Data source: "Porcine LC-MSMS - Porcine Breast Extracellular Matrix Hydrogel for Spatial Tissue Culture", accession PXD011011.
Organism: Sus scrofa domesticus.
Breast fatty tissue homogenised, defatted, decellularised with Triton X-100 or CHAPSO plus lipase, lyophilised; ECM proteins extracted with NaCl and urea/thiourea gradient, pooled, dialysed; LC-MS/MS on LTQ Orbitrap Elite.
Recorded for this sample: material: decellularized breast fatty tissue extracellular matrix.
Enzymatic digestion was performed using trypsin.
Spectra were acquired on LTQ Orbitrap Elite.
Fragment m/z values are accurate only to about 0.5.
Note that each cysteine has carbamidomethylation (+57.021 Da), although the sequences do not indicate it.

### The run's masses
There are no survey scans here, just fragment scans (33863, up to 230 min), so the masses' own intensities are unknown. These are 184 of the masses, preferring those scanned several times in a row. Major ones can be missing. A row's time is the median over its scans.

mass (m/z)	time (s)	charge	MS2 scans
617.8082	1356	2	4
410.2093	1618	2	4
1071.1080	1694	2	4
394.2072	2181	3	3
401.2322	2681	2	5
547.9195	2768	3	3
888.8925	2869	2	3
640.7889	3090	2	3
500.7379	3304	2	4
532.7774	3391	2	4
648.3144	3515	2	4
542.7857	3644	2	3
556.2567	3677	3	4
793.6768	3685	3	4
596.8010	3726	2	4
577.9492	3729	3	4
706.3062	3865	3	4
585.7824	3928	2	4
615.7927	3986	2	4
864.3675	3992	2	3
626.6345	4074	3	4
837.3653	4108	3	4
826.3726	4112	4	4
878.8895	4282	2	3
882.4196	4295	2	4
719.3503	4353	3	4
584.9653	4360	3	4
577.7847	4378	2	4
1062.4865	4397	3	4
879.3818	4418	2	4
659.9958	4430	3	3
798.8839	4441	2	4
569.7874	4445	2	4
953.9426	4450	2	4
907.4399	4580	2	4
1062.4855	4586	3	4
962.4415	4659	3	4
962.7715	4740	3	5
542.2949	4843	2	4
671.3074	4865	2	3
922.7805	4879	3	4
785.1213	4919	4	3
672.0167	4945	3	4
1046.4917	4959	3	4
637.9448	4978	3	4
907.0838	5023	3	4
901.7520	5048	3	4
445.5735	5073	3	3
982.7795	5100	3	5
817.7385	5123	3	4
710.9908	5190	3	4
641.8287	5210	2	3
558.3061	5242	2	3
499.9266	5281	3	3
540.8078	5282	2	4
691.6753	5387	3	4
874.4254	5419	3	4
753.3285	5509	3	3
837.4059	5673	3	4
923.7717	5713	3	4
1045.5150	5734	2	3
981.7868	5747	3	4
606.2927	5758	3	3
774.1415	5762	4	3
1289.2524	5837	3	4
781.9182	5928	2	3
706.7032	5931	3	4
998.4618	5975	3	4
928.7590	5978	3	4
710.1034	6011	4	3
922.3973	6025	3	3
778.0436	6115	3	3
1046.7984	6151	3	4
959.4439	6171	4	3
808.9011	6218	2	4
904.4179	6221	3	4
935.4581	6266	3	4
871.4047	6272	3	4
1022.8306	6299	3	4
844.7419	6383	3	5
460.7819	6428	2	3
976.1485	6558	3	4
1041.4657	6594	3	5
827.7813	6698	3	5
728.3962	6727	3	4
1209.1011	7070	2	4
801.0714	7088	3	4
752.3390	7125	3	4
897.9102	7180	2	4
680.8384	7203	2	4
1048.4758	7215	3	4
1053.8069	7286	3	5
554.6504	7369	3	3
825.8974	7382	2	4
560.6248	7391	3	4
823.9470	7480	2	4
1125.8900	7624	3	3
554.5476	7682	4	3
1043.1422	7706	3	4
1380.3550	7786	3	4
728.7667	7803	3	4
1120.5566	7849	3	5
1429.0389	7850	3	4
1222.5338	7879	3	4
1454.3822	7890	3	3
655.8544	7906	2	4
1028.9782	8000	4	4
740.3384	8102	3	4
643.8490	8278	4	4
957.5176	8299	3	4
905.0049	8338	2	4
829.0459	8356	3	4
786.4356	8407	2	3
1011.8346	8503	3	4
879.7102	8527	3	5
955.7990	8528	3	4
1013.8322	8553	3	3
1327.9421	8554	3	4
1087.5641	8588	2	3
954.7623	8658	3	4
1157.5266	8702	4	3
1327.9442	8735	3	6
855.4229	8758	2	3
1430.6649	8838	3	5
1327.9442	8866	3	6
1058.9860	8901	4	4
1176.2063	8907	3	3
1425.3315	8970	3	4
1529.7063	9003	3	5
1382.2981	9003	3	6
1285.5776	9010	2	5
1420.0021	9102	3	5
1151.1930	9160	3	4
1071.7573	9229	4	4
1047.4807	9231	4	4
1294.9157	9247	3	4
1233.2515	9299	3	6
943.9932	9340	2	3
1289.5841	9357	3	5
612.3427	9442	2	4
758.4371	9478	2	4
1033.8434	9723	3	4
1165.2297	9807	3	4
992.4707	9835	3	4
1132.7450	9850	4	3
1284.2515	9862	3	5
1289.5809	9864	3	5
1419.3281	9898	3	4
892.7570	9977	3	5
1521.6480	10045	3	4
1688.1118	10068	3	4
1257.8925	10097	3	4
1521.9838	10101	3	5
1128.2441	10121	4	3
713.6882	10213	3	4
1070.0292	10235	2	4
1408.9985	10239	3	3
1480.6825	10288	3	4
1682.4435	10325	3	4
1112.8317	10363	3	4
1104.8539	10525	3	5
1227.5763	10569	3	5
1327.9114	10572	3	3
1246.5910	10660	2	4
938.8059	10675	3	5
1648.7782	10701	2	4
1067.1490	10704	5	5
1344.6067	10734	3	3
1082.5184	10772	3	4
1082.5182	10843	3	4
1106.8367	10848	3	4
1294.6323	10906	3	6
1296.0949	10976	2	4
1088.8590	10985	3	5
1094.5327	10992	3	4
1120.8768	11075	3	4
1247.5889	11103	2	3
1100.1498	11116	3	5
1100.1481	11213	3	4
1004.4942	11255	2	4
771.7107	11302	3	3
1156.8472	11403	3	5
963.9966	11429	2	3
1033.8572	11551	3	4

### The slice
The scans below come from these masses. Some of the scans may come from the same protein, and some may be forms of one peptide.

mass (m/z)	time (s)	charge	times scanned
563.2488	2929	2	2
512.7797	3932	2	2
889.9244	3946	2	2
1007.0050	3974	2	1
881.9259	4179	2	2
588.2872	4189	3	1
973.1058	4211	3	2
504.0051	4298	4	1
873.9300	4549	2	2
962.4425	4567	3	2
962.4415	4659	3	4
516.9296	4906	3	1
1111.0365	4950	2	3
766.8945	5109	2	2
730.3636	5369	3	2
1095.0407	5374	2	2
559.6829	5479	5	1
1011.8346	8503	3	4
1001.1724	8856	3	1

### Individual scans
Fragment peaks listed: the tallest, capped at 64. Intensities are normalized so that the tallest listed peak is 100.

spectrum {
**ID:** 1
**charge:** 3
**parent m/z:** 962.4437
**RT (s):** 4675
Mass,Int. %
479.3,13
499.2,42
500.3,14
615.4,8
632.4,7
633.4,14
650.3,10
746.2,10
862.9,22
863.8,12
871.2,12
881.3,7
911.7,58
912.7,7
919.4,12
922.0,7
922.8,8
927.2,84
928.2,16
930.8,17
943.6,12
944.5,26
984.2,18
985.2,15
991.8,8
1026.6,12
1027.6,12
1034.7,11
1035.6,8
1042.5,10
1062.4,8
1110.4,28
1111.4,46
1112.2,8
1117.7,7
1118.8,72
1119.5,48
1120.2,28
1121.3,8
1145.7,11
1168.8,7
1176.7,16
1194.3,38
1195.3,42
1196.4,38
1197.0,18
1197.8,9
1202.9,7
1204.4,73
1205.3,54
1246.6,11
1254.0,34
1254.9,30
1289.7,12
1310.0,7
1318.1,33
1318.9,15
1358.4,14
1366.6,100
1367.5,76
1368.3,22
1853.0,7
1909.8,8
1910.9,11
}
Best match: GPPGAVGNP[+15.9949]GVNGAPGEAGRDGNP[+15.9949]GSDGPP[+15.9949]GR (confidence 35%); else none of these (confidence 65%)
Source protein: Alpha2 chain of type I collagen (COL1A2, A0A1S7J1Y9), if the peptide is right
Peak identities: 479.3 = b6, 499.2 = y5, 500.3 = y5 isotope, 632.4 = b8-H2O, 633.4 = b8-NH3, 650.3 = b8, 746.2 = y24+++ or b9-NH3, 862.9 = y18++, 871.2 = y9, 919.4 = b11, 922.8 = b21++, 927.2 = y20++, 943.6 = y31+++, 984.2 = y21++, 1042.5 = y11, 1118.8 = y24++, 1194.3 = b27++, 1204.4 = y26++, 1254.0 = y27++, 1853.0 = y20

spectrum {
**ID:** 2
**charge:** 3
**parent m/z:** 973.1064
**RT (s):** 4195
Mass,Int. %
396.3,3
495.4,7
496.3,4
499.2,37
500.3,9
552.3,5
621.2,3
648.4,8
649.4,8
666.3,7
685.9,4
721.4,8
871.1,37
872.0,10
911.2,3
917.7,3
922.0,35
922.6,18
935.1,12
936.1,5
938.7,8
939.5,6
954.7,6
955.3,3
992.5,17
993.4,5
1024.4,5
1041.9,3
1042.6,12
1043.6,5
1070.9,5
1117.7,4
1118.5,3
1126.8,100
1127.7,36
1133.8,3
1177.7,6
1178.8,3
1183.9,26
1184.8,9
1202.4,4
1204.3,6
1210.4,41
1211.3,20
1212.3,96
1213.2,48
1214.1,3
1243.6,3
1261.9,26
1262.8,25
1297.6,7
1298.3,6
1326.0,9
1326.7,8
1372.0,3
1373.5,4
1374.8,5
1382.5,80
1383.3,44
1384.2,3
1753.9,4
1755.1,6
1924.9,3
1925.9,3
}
Best match: GPP[+15.9949]GAVGNP[+15.9949]GVNGAP[+15.9949]GEAGRDGNP[+15.9949]GSDGPP[+15.9949]GR (confidence 70%); else none of these (confidence 30%)
Source protein: Alpha2 chain of type I collagen (COL1A2, A0A1S7J1Y9), if the peptide is right
Peak identities: 499.2 = y5, 500.3 = y5 isotope, 552.3 = b7, 666.3 = b8, 685.9 = y14++, 721.4 = y15++, 871.1 = y9 or y18++, 922.0 = y30+++, 935.1 = y20++ or b11, 1042.6 = y11, 1043.6 = y11 isotope, 1126.8 = y24++, 1183.9 = y25++, 1210.4 = b27++, 1212.3 = y26++, 1261.9 = y27++, 1326.0 = y29++, 1372.0 = b31++, 1382.5 = y30++

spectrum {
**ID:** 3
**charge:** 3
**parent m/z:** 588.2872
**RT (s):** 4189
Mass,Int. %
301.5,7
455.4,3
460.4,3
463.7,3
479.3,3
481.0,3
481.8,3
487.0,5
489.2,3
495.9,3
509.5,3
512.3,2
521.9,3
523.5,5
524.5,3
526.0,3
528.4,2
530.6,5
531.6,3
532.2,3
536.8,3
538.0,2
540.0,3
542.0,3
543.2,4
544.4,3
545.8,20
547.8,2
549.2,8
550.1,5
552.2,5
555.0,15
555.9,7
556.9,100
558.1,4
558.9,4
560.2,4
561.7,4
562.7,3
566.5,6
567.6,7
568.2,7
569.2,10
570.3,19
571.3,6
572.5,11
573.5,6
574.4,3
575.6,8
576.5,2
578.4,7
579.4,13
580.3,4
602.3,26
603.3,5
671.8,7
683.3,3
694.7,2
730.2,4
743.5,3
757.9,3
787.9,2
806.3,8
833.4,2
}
Best match: no confident match

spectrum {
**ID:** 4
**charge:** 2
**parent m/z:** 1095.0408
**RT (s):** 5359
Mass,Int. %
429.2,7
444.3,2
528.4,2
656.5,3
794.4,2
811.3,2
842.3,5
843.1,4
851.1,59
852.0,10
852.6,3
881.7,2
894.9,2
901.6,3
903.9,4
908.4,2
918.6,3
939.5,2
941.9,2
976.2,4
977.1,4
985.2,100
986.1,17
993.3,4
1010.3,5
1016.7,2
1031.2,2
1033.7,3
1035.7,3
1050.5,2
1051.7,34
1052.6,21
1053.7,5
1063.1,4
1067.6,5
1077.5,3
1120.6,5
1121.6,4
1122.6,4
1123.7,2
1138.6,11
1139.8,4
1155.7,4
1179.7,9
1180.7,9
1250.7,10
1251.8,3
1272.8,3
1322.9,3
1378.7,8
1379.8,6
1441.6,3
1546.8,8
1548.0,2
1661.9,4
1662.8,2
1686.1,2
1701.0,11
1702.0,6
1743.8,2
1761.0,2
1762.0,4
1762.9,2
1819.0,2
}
Best match: GYPGNPGPAGAAGAP[+15.9949]GPQGAVGPAGK (confidence 75%); else none of these (confidence 25%)
Source protein: Alpha2 chain of type I collagen (COL1A2, A0A1S7J1Y9), if the peptide is right
Peak identities: 429.2 = y5, 528.4 = y6, 656.5 = y8, 794.4 = b9-NH3, 811.3 = b9, 851.1 = y21++, 881.7 = y10, 939.5 = b11, 985.2 = y24++, 1033.7 = y12-H2O, 1050.5 = b13-NH3, 1051.7 = y12, 1052.6 = y12 isotope, 1067.6 = b13, 1120.6 = b14-H2O, 1122.6 = y13, 1123.7 = y13 isotope, 1138.6 = b14, 1139.8 = b14 isotope, 1179.7 = y14, 1250.7 = y15, 1378.7 = y17, 1379.8 = y17 isotope, 1546.8 = y19, 1548.0 = y19 isotope, 1661.9 = b20, 1662.8 = b20 isotope, 1701.0 = y21, 1702.0 = y21 isotope, 1743.8 = b21-NH3, 1761.0 = b21

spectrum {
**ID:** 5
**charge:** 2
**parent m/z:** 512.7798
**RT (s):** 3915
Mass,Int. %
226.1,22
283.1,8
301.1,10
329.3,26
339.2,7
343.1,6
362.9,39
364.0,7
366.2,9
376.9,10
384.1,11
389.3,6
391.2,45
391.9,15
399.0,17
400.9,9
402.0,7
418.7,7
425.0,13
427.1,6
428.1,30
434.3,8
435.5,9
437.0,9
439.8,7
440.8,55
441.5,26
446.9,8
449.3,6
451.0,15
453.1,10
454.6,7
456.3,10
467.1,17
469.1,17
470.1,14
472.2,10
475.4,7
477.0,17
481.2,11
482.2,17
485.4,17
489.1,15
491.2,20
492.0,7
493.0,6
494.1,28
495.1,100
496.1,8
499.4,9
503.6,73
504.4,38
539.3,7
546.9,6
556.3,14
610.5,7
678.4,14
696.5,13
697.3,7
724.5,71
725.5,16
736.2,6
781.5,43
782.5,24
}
Best match: GSVGPAGAVGPR (confidence 99%)
Source protein: Alpha2 chain of type I collagen (COL1A2, A0A1S7J1Y9)
Peak identities: 226.1 = b3-H2O, 283.1 = b4-H2O, 301.1 = b4, 329.3 = y3, 362.9 = y8++, 391.2 = y9++, 428.1 = y4, 440.8 = y10++, 469.1 = b6, 499.4 = y5, 503.6 = parent-H2O++, 539.3 = y6-NH3, 556.3 = y6, 610.5 = y7-NH3, 678.4 = b9-H2O, 696.5 = b9, 724.5 = y8, 725.5 = y8 isotope, 781.5 = y9, 782.5 = y9 isotope

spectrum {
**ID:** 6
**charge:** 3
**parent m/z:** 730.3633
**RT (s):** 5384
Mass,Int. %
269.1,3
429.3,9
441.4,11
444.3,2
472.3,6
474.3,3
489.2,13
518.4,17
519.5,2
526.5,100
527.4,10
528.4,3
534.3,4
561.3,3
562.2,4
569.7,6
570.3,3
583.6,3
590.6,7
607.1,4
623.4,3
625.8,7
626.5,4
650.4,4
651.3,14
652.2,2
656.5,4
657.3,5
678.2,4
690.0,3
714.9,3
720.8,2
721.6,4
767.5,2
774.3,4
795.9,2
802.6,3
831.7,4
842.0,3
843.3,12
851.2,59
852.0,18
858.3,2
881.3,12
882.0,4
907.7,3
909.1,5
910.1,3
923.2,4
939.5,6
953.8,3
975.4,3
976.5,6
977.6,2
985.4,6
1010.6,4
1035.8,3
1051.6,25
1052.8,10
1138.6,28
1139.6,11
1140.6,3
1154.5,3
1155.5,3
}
Best match: GYPGNPGPAGAAGAP[+15.9949]GPQGAVGPAGK (confidence 70%); else none of these (confidence 30%)
Source protein: Alpha2 chain of type I collagen (COL1A2, A0A1S7J1Y9), if the peptide is right
Peak identities: 429.3 = y5, 441.4 = y10++, 472.3 = b5-NH3, 489.2 = b5, 526.5 = y12++, 534.3 = b13++, 590.6 = y14++, 656.5 = y8, 690.0 = y17++, 802.6 = y20++, 851.2 = y21++, 881.3 = b21++ or y10, 939.5 = b11, 1010.6 = b12, 1051.6 = y12, 1052.8 = y12 isotope, 1138.6 = b14, 1139.6 = b14 isotope

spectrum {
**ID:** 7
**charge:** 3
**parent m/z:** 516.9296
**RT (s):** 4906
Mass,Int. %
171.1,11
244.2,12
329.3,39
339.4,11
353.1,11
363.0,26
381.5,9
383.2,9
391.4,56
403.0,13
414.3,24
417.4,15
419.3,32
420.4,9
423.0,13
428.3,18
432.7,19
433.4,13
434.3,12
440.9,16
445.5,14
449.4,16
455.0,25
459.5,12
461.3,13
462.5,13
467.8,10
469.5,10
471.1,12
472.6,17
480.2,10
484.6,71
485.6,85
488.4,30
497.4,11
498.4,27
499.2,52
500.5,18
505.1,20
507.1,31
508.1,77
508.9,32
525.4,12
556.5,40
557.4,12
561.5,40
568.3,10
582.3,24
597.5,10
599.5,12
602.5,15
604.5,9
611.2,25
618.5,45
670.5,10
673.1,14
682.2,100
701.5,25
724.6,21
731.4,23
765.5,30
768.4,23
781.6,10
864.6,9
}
Compared with scan 5, this peptide measures about 524.22 Da heavier. Shared peaks include that scan's y3, y4, y5, y6, y8, y9, y9++ and y10++.
Best match: GEP[+15.9949]GPAGSVGPAGAVGPR (confidence 65%); else GEPGP[+15.9949]AGSVGPAGAVGPR (confidence 5%); else none of these (confidence 30%)
Source protein: Alpha2 chain of type I collagen (COL1A2, A0A1S7J1Y9), if the peptide is right
Peak identities, assuming the first: 329.3 = y3, 391.4 = y9++, 428.3 = y4, 440.9 = y10++, 484.6 = y11++, 488.4 = b12-H2O++, 497.4 = b12++, 499.2 = y5, 525.4 = b6, 556.5 = y6, 557.4 = y6 isotope, 561.5 = b14++, 582.3 = b7, 611.2 = b15++, 682.2 = y16++, 724.6 = y8, 768.4 = b9, 781.6 = y9

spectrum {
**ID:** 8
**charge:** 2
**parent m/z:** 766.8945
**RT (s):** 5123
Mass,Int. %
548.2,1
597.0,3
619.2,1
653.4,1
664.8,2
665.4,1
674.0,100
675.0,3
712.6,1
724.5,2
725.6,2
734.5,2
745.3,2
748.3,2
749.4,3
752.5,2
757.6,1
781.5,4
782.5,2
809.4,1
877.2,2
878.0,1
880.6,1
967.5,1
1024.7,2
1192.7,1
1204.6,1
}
Relative to scan 5, this peptide measures about 508.23 Da heavier. The peaks in common include scan 5's y8 and y9. Shifted by that mass: that scan's b9 to 1204.6 (b15 here).
Best match: GEPGPAGSVGPAGAVGPR (confidence 99%)
Source protein: Alpha2 chain of type I collagen (COL1A2, A0A1S7J1Y9)
Peak identities: 597.0 = y14++, 674.0 = y16++, 724.5 = y8, 734.5 = b9-H2O, 752.5 = b9, 781.5 = y9, 782.5 = y9 isotope, 1024.7 = y12, 1204.6 = b15

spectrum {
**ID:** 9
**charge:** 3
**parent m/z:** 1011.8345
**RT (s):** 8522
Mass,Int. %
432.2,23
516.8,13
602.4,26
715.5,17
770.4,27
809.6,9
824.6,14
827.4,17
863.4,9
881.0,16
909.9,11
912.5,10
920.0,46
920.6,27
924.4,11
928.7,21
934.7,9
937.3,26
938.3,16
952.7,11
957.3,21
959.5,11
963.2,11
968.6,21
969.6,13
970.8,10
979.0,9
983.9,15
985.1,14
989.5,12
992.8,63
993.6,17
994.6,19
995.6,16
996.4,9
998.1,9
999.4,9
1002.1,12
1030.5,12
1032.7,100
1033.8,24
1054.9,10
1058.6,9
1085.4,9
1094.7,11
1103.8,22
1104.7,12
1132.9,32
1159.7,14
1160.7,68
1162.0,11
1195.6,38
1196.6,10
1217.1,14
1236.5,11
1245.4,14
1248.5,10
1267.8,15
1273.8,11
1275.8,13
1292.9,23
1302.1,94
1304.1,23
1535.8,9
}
Best match: GPSGEP[+15.9949]GTAGPP[+15.9949]GTP[+15.9949]GPQGILGAP[+15.9949]GFLGLP[+15.9949]GSR (confidence 35%); else none of these (confidence 65%)
Source protein: Alpha2 chain of type I collagen (COL1A2, A0A1S7J1Y9), if the peptide is right
Peak identities: 602.4 = y6, 715.5 = y7, 770.4 = b9, 824.6 = b19++, 827.4 = b10, 863.4 = y18++, 881.0 = b20++, 920.0 = y19++, 924.4 = b11, 928.7 = b21-H2O++, 992.8 = b23-H2O++, 999.4 = y21++, 1032.7 = y10, 1033.8 = y10 isotope, 1103.8 = y11, 1104.7 = y11 isotope, 1132.9 = y24++, 1160.7 = y12, 1195.6 = b14, 1196.6 = b14 isotope, 1245.4 = b28++, 1273.8 = y13, 1292.9 = b29-H2O++, 1302.1 = b29++

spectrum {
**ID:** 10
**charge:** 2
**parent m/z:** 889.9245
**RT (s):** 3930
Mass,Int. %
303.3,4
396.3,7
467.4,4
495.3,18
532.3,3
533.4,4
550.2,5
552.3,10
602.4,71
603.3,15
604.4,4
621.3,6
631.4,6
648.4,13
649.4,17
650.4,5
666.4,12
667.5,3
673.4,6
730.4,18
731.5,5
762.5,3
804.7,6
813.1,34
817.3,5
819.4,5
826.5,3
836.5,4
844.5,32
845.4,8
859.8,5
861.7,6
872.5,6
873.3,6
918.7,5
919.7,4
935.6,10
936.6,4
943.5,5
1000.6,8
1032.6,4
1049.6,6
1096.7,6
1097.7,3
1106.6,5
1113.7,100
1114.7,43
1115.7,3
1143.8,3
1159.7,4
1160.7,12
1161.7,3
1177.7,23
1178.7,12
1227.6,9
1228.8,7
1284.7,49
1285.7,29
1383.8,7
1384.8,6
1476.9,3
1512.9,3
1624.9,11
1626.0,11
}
Best match: GPP[+15.9949]GAVGNP[+15.9949]GVNGAP[+15.9949]GEAGR (confidence 70%); else none of these (confidence 30%)
Source protein: Alpha2 chain of type I collagen (COL1A2, A0A1S7J1Y9), if the peptide is right
Peak identities: 303.3 = y3, 396.3 = b5, 467.4 = a6, 495.3 = b6, 552.3 = b7, 602.4 = y6, 603.3 = y6 isotope, 648.4 = b8-H2O, 649.4 = b8-NH3, 650.4 = b8-NH3 isotope, 666.4 = b8, 667.5 = b8 isotope, 673.4 = y7, 730.4 = y8, 731.5 = y8 isotope, 762.5 = b9-NH3, 813.1 = y18++, 819.4 = b10-NH3, 826.5 = y9-H2O, 836.5 = b10, 844.5 = y9, 845.4 = y9 isotope, 861.7 = y19++, 935.6 = b11, 936.6 = b11 isotope, 943.5 = y10, 1000.6 = y11, 1032.6 = b12-NH3, 1049.6 = b12, 1096.7 = y12-NH3, 1097.7 = y12-NH3 isotope, 1106.6 = b13, 1113.7 = y12, 1114.7 = y12 isotope, 1159.7 = b14-H2O, 1160.7 = b14-NH3, 1161.7 = b14-NH3 isotope, 1177.7 = b14, 1178.7 = b14 isotope, 1227.6 = y13, 1228.8 = y13 isotope, 1284.7 = y14, 1285.7 = y14 isotope, 1383.8 = y15, 1384.8 = y15 isotope, 1476.9 = b17, 1624.9 = y18, 1626.0 = y18 isotope

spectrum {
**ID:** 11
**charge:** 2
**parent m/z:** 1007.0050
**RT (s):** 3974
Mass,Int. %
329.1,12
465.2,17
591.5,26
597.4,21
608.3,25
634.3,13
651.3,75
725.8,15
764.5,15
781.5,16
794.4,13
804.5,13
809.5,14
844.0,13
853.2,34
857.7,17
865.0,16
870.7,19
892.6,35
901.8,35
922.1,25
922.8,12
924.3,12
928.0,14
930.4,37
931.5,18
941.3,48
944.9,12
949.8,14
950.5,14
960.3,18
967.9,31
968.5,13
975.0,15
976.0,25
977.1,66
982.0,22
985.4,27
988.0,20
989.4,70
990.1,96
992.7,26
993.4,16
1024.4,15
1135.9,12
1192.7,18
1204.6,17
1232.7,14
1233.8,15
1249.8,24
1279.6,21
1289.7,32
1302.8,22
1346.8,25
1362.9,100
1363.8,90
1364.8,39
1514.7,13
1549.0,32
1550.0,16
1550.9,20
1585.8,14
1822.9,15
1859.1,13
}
Best match: HGNRGEP[+15.9949]GPAGSVGPAGAVGPR (confidence 90%)
Source protein: Alpha2 chain of type I collagen (COL1A2, A0A1S7J1Y9)
Peak identities: 465.2 = b4, 634.3 = b6-NH3, 651.3 = b6, 764.5 = b7, 781.5 = y9, 804.5 = b8-NH3, 853.2 = y19++, 967.9 = y11, 989.4 = b10, 1192.7 = y14, 1232.7 = b13, 1249.8 = y15, 1289.7 = b14, 1362.9 = y16, 1363.8 = y16 isotope, 1514.7 = b17, 1549.0 = y18, 1550.0 = y18 isotope, 1585.8 = b18, 1859.1 = y21-NH3

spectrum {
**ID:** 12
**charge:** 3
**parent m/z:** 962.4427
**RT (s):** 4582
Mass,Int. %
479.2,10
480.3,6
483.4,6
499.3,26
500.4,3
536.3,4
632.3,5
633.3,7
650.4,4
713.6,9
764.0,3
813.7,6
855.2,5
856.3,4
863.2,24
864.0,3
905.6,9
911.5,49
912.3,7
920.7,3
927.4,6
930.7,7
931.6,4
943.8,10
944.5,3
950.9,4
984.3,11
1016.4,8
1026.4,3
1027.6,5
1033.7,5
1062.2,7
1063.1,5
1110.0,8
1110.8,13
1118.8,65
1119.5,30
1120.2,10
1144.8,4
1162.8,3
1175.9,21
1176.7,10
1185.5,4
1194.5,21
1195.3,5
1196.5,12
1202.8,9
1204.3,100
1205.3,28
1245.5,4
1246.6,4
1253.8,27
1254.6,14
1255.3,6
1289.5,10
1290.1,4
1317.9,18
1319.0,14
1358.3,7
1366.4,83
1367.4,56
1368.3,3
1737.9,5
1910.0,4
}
Best match: GPPGAVGNP[+15.9949]GVNGAP[+15.9949]GEAGRDGNPGSDGPP[+15.9949]GR (confidence 30%); else GPPGAVGNP[+15.9949]GVNGAP[+15.9949]GEAGRDGNP[+15.9949]GSDGPPGR (confidence 10%); else none of these (confidence 60%)
Source protein: Alpha2 chain of type I collagen (COL1A2, A0A1S7J1Y9), if the peptide is right
Peak identities, assuming the first: 479.2 = b6, 499.3 = y5, 500.4 = y5 isotope, 536.3 = b7, 632.3 = b8-H2O, 633.3 = b8-NH3, 650.4 = b8, 713.6 = y15++, 855.2 = y9, 856.3 = y9 isotope, 863.2 = y18++, 911.5 = y30+++, 930.7 = b21++, 943.8 = y31+++, 984.3 = y21++, 1026.4 = y11, 1062.2 = y23++, 1118.8 = y24++, 1175.9 = y25++, 1194.5 = b27++, 1204.3 = y26++, 1253.8 = y27++, 1289.5 = y28++, 1317.9 = y29++, 1366.4 = y30++

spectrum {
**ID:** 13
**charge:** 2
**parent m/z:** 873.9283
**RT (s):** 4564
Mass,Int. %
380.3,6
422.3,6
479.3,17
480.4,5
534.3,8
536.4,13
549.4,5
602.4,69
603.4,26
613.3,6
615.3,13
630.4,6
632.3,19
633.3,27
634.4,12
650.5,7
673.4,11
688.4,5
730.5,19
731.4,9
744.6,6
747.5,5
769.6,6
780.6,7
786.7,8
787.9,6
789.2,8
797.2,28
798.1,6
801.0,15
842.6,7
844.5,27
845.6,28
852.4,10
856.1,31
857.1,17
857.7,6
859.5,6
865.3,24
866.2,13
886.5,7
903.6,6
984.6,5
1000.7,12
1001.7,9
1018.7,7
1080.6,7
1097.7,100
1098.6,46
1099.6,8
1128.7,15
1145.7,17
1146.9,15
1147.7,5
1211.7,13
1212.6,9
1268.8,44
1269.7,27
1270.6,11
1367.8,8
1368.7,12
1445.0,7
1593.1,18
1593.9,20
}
Best match: GPPGAVGNPGVNGAP[+15.9949]GEAGR (confidence 70%); else none of these (confidence 30%)
Source protein: Alpha2 chain of type I collagen (COL1A2, A0A1S7J1Y9), if the peptide is right
Peak identities: 380.3 = b5, 479.3 = b6, 480.4 = b6 isotope, 536.4 = b7, 549.4 = y12++, 602.4 = y6, 603.4 = y6 isotope, 632.3 = b8-H2O, 633.3 = b8-NH3, 634.4 = b8-NH3 isotope, 650.5 = b8, 673.4 = y7, 730.5 = y8 or b9-NH3, 747.5 = b9, 797.2 = y18++, 844.5 = y9, 845.6 = y19++, 865.3 = parent-H2O++, 886.5 = b11-NH3, 903.6 = b11, 1000.7 = y11, 1001.7 = y11 isotope, 1080.6 = y12-NH3, 1097.7 = y12, 1098.6 = y12 isotope, 1128.7 = b14-NH3, 1145.7 = b14, 1146.9 = b14 isotope, 1211.7 = y13, 1212.6 = y13 isotope, 1268.8 = y14, 1269.7 = y14 isotope, 1367.8 = y15, 1593.1 = y18, 1593.9 = y18 isotope

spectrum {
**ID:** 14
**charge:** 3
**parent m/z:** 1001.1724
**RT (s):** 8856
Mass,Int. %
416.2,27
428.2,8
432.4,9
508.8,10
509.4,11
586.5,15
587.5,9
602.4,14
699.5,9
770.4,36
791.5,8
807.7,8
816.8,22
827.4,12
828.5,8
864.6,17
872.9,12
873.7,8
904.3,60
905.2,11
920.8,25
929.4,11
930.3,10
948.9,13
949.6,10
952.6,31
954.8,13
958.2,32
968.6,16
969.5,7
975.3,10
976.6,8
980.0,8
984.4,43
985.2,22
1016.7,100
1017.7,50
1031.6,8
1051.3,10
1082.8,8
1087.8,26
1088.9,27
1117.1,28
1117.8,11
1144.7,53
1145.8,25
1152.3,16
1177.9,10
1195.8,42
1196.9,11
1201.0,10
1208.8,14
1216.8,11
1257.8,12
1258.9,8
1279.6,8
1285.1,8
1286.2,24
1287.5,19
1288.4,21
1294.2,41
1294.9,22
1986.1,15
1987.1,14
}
Best match: GPSGEP[+15.9949]GTAGPP[+15.9949]GTPGPQGILGAP[+15.9949]GFLGLPGSR (confidence 25%); else GPSGEP[+15.9949]GTAGP[+15.9949]PGTPGPQGILGAP[+15.9949]GFLGLPGSR (confidence 10%); else none of these (confidence 65%)
Source protein: Alpha2 chain of type I collagen (COL1A2, A0A1S7J1Y9), if the peptide is right
Peak identities, assuming the first: 416.2 = y4, 428.2 = b5, 586.5 = y6, 699.5 = y7, 770.4 = b9, 807.7 = b19-H2O++, 816.8 = b19++, 827.4 = b10 or y17++, 872.9 = b20++, 904.3 = y19++, 920.8 = b21-H2O++, 929.4 = b21++, 954.8 = y20++, 958.2 = b22++, 984.4 = b23-H2O++, 1016.7 = y10, 1017.7 = y10 isotope, 1087.8 = y11, 1117.1 = y24++, 1144.7 = y12, 1145.8 = y12 isotope, 1152.3 = y25++ or b26++, 1195.8 = b14, 1196.9 = b14 isotope, 1208.8 = b27++, 1257.8 = y13, 1258.9 = y13 isotope, 1279.6 = y28-NH3++, 1986.1 = b23, 1987.1 = b23 isotope

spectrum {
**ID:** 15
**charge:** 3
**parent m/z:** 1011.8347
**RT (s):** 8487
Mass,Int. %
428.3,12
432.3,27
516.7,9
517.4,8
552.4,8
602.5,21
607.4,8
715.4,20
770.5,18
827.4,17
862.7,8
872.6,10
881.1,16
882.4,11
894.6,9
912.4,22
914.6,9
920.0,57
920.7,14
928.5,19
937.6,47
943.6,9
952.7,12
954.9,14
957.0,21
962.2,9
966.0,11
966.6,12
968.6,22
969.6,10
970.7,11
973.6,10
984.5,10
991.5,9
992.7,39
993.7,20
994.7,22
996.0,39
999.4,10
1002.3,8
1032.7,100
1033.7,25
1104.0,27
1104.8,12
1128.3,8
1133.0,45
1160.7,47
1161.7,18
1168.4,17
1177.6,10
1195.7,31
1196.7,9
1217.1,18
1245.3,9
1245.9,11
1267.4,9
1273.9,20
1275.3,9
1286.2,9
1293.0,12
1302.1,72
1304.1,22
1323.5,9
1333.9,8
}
Best match: GPSGEP[+15.9949]GTAGPP[+15.9949]GTP[+15.9949]GPQGILGAP[+15.9949]GFLGLP[+15.9949]GSR (confidence 65%); else none of these (confidence 35%)
Source protein: Alpha2 chain of type I collagen (COL1A2, A0A1S7J1Y9), if the peptide is right
Peak identities: 428.3 = b5, 432.3 = y4, 602.5 = y6, 715.4 = y7, 770.5 = b9, 827.4 = b10, 862.7 = y8, 881.1 = b20++, 920.0 = y19++, 937.6 = b21++, 966.0 = b22++, 970.7 = y20++, 992.7 = b23-H2O++, 999.4 = y21++, 1032.7 = y10, 1033.7 = y10 isotope, 1133.0 = y24++, 1160.7 = y12, 1161.7 = y12 isotope, 1168.4 = y25++, 1177.6 = b14-H2O, 1195.7 = b14, 1196.7 = b14 isotope, 1245.3 = b28++, 1273.9 = y13, 1302.1 = b29++, 1304.1 = y28++

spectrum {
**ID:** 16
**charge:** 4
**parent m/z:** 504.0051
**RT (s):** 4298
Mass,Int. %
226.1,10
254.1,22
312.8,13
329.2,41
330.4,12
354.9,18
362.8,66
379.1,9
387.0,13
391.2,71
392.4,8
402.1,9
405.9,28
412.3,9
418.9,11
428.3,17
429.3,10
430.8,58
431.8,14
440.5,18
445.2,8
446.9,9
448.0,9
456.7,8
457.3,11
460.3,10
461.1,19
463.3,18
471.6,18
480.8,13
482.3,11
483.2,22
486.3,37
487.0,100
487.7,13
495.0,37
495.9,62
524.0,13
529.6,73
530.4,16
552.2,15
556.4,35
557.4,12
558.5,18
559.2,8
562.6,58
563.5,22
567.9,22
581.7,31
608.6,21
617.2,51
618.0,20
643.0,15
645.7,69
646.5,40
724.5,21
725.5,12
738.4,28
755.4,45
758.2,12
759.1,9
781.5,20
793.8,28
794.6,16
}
Compared with scan 5, this peptide measures about 988.45 Da heavier. The peaks in common include scan 5's y3, y4, y6, y8, y8++, y9 and y9++.
Best match: HGNRGEP[+15.9949]GPAGSVGPAGAVGPR (confidence 70%); else none of these (confidence 30%)
Source protein: Alpha2 chain of type I collagen (COL1A2, A0A1S7J1Y9), if the peptide is right
Peak identities: 329.2 = y3, 362.8 = y8++, 391.2 = y9++, 428.3 = y4, 430.8 = b14+++, 487.0 = b16+++, 524.0 = b11++, 529.6 = b18+++, 556.4 = y6, 557.4 = y6 isotope, 562.6 = b19+++, 617.2 = b13++, 645.7 = b14++, 724.5 = y8, 725.5 = y8 isotope, 758.2 = b17++, 781.5 = y9

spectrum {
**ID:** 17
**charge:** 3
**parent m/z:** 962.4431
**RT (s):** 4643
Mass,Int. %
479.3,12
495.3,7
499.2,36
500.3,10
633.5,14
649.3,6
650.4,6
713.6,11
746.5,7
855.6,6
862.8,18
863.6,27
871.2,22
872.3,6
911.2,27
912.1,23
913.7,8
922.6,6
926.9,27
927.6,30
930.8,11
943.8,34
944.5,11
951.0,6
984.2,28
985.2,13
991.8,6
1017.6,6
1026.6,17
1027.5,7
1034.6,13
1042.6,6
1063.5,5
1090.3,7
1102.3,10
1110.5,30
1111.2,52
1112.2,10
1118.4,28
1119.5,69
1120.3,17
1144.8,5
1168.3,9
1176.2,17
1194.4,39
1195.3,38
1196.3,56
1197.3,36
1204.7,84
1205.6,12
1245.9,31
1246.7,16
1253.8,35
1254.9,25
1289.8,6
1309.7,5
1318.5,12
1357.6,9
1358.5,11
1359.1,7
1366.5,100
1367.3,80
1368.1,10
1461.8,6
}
Best match: GPP[+15.9949]GAVGNPGVNGAPGEAGRDGNP[+15.9949]GSDGPP[+15.9949]GR (confidence 25%); else none of these (confidence 75%)
Source protein: Alpha2 chain of type I collagen (COL1A2, A0A1S7J1Y9), if the peptide is right
Peak identities: 495.3 = b6, 499.2 = y5, 500.3 = y5 isotope, 862.8 = y18++, 871.2 = y9, 872.3 = y9 isotope, 911.2 = y30+++, 913.7 = b21-H2O++, 922.6 = b21++, 926.9 = y20++, 943.8 = y31+++, 951.0 = b22++, 984.2 = y21++, 1042.6 = y11, 1090.3 = b13, 1110.5 = y24++, 1194.4 = b27++, 1196.3 = y26++, 1245.9 = y27++, 1309.7 = y29++, 1318.5 = b30-H2O++, 1366.5 = y30++

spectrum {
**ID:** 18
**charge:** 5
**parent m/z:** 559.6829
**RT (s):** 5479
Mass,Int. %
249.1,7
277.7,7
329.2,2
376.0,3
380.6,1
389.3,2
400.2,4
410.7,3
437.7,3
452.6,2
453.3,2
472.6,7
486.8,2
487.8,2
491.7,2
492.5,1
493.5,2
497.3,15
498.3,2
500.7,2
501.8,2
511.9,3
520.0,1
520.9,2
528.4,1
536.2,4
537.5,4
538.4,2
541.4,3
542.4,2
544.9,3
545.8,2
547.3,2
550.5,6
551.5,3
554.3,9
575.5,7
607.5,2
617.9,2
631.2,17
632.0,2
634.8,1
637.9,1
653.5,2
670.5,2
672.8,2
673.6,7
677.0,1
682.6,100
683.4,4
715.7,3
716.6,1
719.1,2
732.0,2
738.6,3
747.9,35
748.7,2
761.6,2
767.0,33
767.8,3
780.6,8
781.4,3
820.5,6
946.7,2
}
Best match: GHNGLQGLP[+15.9949]GLAGHHGDQGAPGPVGPAGPR (confidence 50%); else GHNGLQGLPGLAGHHGDQGAP[+15.9949]GPVGPAGPR (confidence 15%); else none of these (confidence 35%)
Source protein: Alpha2 chain of type I collagen (COL1A2, A0A1S7J1Y9), if the peptide is right
Peak identities, assuming the first: 329.2 = y3, 400.2 = y4, 497.3 = y5, 498.3 = y5 isotope, 554.3 = y6, 631.2 = b20+++, 682.6 = b22+++, 732.0 = b15++, 747.9 = b24+++, 767.0 = b25+++

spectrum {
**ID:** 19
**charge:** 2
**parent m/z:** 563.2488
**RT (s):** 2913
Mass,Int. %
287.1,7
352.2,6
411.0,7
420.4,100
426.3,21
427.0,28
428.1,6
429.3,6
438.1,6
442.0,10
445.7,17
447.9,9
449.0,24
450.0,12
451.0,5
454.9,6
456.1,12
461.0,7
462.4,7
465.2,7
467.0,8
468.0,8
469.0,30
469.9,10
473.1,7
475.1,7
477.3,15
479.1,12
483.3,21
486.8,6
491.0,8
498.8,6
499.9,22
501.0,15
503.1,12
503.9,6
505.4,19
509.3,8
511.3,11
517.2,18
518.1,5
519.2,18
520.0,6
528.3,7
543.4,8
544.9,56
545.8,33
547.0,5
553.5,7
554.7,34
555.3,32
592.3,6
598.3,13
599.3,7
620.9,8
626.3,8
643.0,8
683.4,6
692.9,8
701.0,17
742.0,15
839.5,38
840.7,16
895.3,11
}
Best match: DGNPGSDGPPGR (confidence 99%)
Source protein: Alpha2 chain of type I collagen (COL1A2, A0A1S7J1Y9)
Peak identities: 287.1 = b3, 420.4 = y9++, 426.3 = y4, 477.3 = y10++, 483.3 = y5, 528.3 = b6, 554.7 = parent-H2O++, 598.3 = y6, 626.3 = b7-NH3, 839.5 = y9, 840.7 = y9 isotope

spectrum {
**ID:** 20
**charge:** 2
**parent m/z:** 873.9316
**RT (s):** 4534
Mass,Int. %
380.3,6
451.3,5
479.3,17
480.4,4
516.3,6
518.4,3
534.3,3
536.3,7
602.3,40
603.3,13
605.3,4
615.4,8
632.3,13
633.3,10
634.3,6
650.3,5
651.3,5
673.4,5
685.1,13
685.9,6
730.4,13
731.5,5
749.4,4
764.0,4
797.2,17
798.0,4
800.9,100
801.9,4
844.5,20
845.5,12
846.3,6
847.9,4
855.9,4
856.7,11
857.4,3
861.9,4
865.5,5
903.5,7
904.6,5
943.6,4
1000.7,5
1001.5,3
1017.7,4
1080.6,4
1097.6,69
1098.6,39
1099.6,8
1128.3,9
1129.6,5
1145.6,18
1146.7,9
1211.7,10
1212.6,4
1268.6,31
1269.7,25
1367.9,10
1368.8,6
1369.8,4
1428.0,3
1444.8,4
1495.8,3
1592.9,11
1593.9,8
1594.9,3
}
Best match: GPPGAVGNPGVNGAP[+15.9949]GEAGR (confidence 70%); else none of these (confidence 30%)
Source protein: Alpha2 chain of type I collagen (COL1A2, A0A1S7J1Y9), if the peptide is right
Peak identities: 380.3 = b5, 451.3 = a6, 479.3 = b6, 480.4 = b6 isotope, 518.4 = b7-H2O, 536.3 = b7, 602.3 = y6, 603.3 = y6 isotope, 632.3 = b8-H2O, 650.3 = b8, 673.4 = y7, 730.4 = y8 or b9-NH3, 797.2 = y18++, 844.5 = y9, 903.5 = b11, 904.6 = b11 isotope, 943.6 = y10, 1080.6 = y12-NH3, 1097.6 = y12, 1098.6 = y12 isotope, 1145.6 = b14, 1146.7 = b14 isotope, 1211.7 = y13, 1212.6 = y13 isotope, 1268.6 = y14, 1269.7 = y14 isotope, 1367.9 = y15, 1368.8 = y15 isotope, 1444.8 = b17, 1495.8 = y17, 1592.9 = y18, 1593.9 = y18 isotope

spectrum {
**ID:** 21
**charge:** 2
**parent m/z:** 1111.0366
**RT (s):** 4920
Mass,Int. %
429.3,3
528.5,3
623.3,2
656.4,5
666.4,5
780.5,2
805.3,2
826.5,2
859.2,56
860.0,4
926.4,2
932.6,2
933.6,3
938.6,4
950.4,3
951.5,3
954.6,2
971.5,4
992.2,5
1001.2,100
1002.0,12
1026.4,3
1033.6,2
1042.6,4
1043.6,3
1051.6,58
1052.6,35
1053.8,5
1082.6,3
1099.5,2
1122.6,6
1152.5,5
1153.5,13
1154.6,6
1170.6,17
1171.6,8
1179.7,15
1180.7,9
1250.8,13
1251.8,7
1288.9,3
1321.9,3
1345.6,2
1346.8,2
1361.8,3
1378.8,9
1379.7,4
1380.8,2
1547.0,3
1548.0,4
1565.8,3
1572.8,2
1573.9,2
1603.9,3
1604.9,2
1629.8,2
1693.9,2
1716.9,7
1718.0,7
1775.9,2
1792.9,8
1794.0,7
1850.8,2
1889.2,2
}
Best match: GYP[+15.9949]GNP[+15.9949]GPAGAAGAP[+15.9949]GPQGAVGPAGK (confidence 70%); else none of these (confidence 30%)
Source protein: Alpha2 chain of type I collagen (COL1A2, A0A1S7J1Y9), if the peptide is right
Peak identities: 429.3 = y5, 528.5 = y6, 656.4 = y8, 826.5 = b9-NH3, 859.2 = y21++, 938.6 = y11, 954.6 = b11-NH3, 971.5 = b11, 1001.2 = y24++, 1033.6 = y12-H2O, 1042.6 = b12, 1043.6 = b12 isotope, 1051.6 = y12, 1052.6 = y12 isotope, 1099.5 = b13, 1122.6 = y13, 1152.5 = b14-H2O, 1153.5 = b14-NH3, 1154.6 = b14-NH3 isotope, 1170.6 = b14, 1171.6 = b14 isotope, 1179.7 = y14, 1180.7 = y14 isotope, 1250.8 = y15, 1251.8 = y15 isotope, 1321.9 = y16, 1361.8 = y17-NH3, 1378.8 = y17, 1379.7 = y17 isotope, 1565.8 = b18, 1603.9 = y20, 1604.9 = y20 isotope, 1693.9 = b20, 1716.9 = y21, 1718.0 = y21 isotope, 1775.9 = b21-NH3, 1792.9 = b21, 1794.0 = b21 isotope

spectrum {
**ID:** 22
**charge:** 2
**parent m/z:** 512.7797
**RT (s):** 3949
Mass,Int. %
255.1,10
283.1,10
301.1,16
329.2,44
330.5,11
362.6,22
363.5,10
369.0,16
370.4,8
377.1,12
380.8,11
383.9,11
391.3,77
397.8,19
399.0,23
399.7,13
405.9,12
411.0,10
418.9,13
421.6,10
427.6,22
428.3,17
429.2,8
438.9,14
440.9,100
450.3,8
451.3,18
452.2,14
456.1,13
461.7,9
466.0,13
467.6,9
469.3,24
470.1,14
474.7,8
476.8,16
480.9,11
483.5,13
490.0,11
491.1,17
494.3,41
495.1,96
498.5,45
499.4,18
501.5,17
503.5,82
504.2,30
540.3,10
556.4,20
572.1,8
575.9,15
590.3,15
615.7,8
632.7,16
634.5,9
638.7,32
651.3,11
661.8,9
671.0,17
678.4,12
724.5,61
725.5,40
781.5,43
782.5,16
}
The same precursor as scan 5. The peaks in common include that scan's b6, y3, y4, y6, y8, y9, y9++ and y10++.
Best match: GSVGPAGAVGPR (confidence 99%)
Source protein: Alpha2 chain of type I collagen (COL1A2, A0A1S7J1Y9)
Peak identities: 283.1 = b4-H2O, 329.2 = y3, 391.3 = y9++, 428.3 = y4, 440.9 = y10++, 451.3 = b6-H2O, 469.3 = b6, 503.5 = parent-H2O++, 556.4 = y6, 678.4 = b9-H2O, 724.5 = y8, 781.5 = y9, 782.5 = y9 isotope

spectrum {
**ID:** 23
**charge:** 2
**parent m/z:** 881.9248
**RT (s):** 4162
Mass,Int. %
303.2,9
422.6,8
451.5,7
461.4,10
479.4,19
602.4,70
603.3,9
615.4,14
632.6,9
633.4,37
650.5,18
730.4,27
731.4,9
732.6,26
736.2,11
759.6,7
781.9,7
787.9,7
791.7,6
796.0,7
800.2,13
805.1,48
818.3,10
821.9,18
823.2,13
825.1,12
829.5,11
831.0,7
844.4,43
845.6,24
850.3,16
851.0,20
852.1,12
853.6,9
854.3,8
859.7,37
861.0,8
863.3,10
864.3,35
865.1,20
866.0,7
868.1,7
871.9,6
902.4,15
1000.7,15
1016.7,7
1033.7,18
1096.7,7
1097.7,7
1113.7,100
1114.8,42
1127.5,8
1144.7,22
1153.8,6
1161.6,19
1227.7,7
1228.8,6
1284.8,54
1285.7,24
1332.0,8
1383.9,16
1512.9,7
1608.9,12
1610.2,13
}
Best match: GPPGAVGNP[+15.9949]GVNGAP[+15.9949]GEAGR (confidence 75%); else none of these (confidence 25%)
Source protein: Alpha2 chain of type I collagen (COL1A2, A0A1S7J1Y9), if the peptide is right
Peak identities: 303.2 = y3, 451.5 = a6, 461.4 = b6-H2O, 479.4 = b6, 602.4 = y6, 603.3 = y6 isotope, 632.6 = b8-H2O, 633.4 = b8-NH3, 650.5 = b8, 730.4 = y8, 731.4 = y8 isotope, 796.0 = y18-H2O++, 805.1 = y18++, 844.4 = y9, 845.6 = y9 isotope, 853.6 = y19++, 1000.7 = y11, 1016.7 = b12-NH3, 1033.7 = b12, 1096.7 = y12-NH3, 1113.7 = y12, 1114.8 = y12 isotope, 1144.7 = b14-NH3, 1161.6 = b14, 1227.7 = y13, 1228.8 = y13 isotope, 1284.8 = y14, 1285.7 = y14 isotope, 1383.9 = y15, 1608.9 = y18

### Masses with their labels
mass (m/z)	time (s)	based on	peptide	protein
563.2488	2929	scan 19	DGNPGSDGPPGR	COL1A2
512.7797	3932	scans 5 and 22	GSVGPAGAVGPR	COL1A2
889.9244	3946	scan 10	GPP[+15.9949]GAVGNP[+15.9949]GVNGAP[+15.9949]GEAGR (uncertain)	COL1A2, if the peptide is right
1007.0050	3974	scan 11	HGNRGEP[+15.9949]GPAGSVGPAGAVGPR	COL1A2
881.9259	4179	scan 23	GPPGAVGNP[+15.9949]GVNGAP[+15.9949]GEAGR (uncertain)	COL1A2, if the peptide is right
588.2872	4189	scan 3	unassigned	-
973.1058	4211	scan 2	GPP[+15.9949]GAVGNP[+15.9949]GVNGAP[+15.9949]GEAGRDGNP[+15.9949]GSDGPP[+15.9949]GR (uncertain)	COL1A2, if the peptide is right
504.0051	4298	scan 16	HGNRGEP[+15.9949]GPAGSVGPAGAVGPR (uncertain)	COL1A2, if the peptide is right
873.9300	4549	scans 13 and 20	GPPGAVGNPGVNGAP[+15.9949]GEAGR (uncertain)	COL1A2, if the peptide is right
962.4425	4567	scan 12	GPPGAVGNP[+15.9949]GVNGAP[+15.9949]GEAGRDGNPGSDGPP[+15.9949]GR (only a guess)	COL1A2, if the peptide is right
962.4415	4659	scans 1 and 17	GPPGAVGNP[+15.9949]GVNGAPGEAGRDGNP[+15.9949]GSDGPP[+15.9949]GR (only a guess)	COL1A2, if the peptide is right
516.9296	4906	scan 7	GEP[+15.9949]GPAGSVGPAGAVGPR (uncertain)	COL1A2, if the peptide is right
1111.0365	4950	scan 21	GYP[+15.9949]GNP[+15.9949]GPAGAAGAP[+15.9949]GPQGAVGPAGK (uncertain)	COL1A2, if the peptide is right
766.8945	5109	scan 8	GEPGPAGSVGPAGAVGPR	COL1A2
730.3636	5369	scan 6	GYPGNPGPAGAAGAP[+15.9949]GPQGAVGPAGK (uncertain)	COL1A2, if the peptide is right
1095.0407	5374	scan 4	GYPGNPGPAGAAGAP[+15.9949]GPQGAVGPAGK (uncertain)	COL1A2, if the peptide is right
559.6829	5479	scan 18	GHNGLQGLP[+15.9949]GLAGHHGDQGAPGPVGPAGPR (uncertain)	COL1A2, if the peptide is right
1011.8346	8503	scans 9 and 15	GPSGEP[+15.9949]GTAGPP[+15.9949]GTP[+15.9949]GPQGILGAP[+15.9949]GFLGLP[+15.9949]GSR (uncertain)	COL1A2, if the peptide is right
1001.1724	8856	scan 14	GPSGEP[+15.9949]GTAGPP[+15.9949]GTPGPQGILGAP[+15.9949]GFLGLPGSR (only a guess)	COL1A2, if the peptide is right

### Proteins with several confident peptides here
- Scans 5, 8, 11, 19 and 22: 4 peptides of Alpha2 chain of type I collagen (COL1A2, A0A1S7J1Y9). These scans cover residues 927-938 and 975-996 of its 1366 residues. Scans 1, 2, 4, 6, 7, 9, 10, 12, 13, 14, 15, 16, 17, 18, 20, 21 and 23 may belong here too.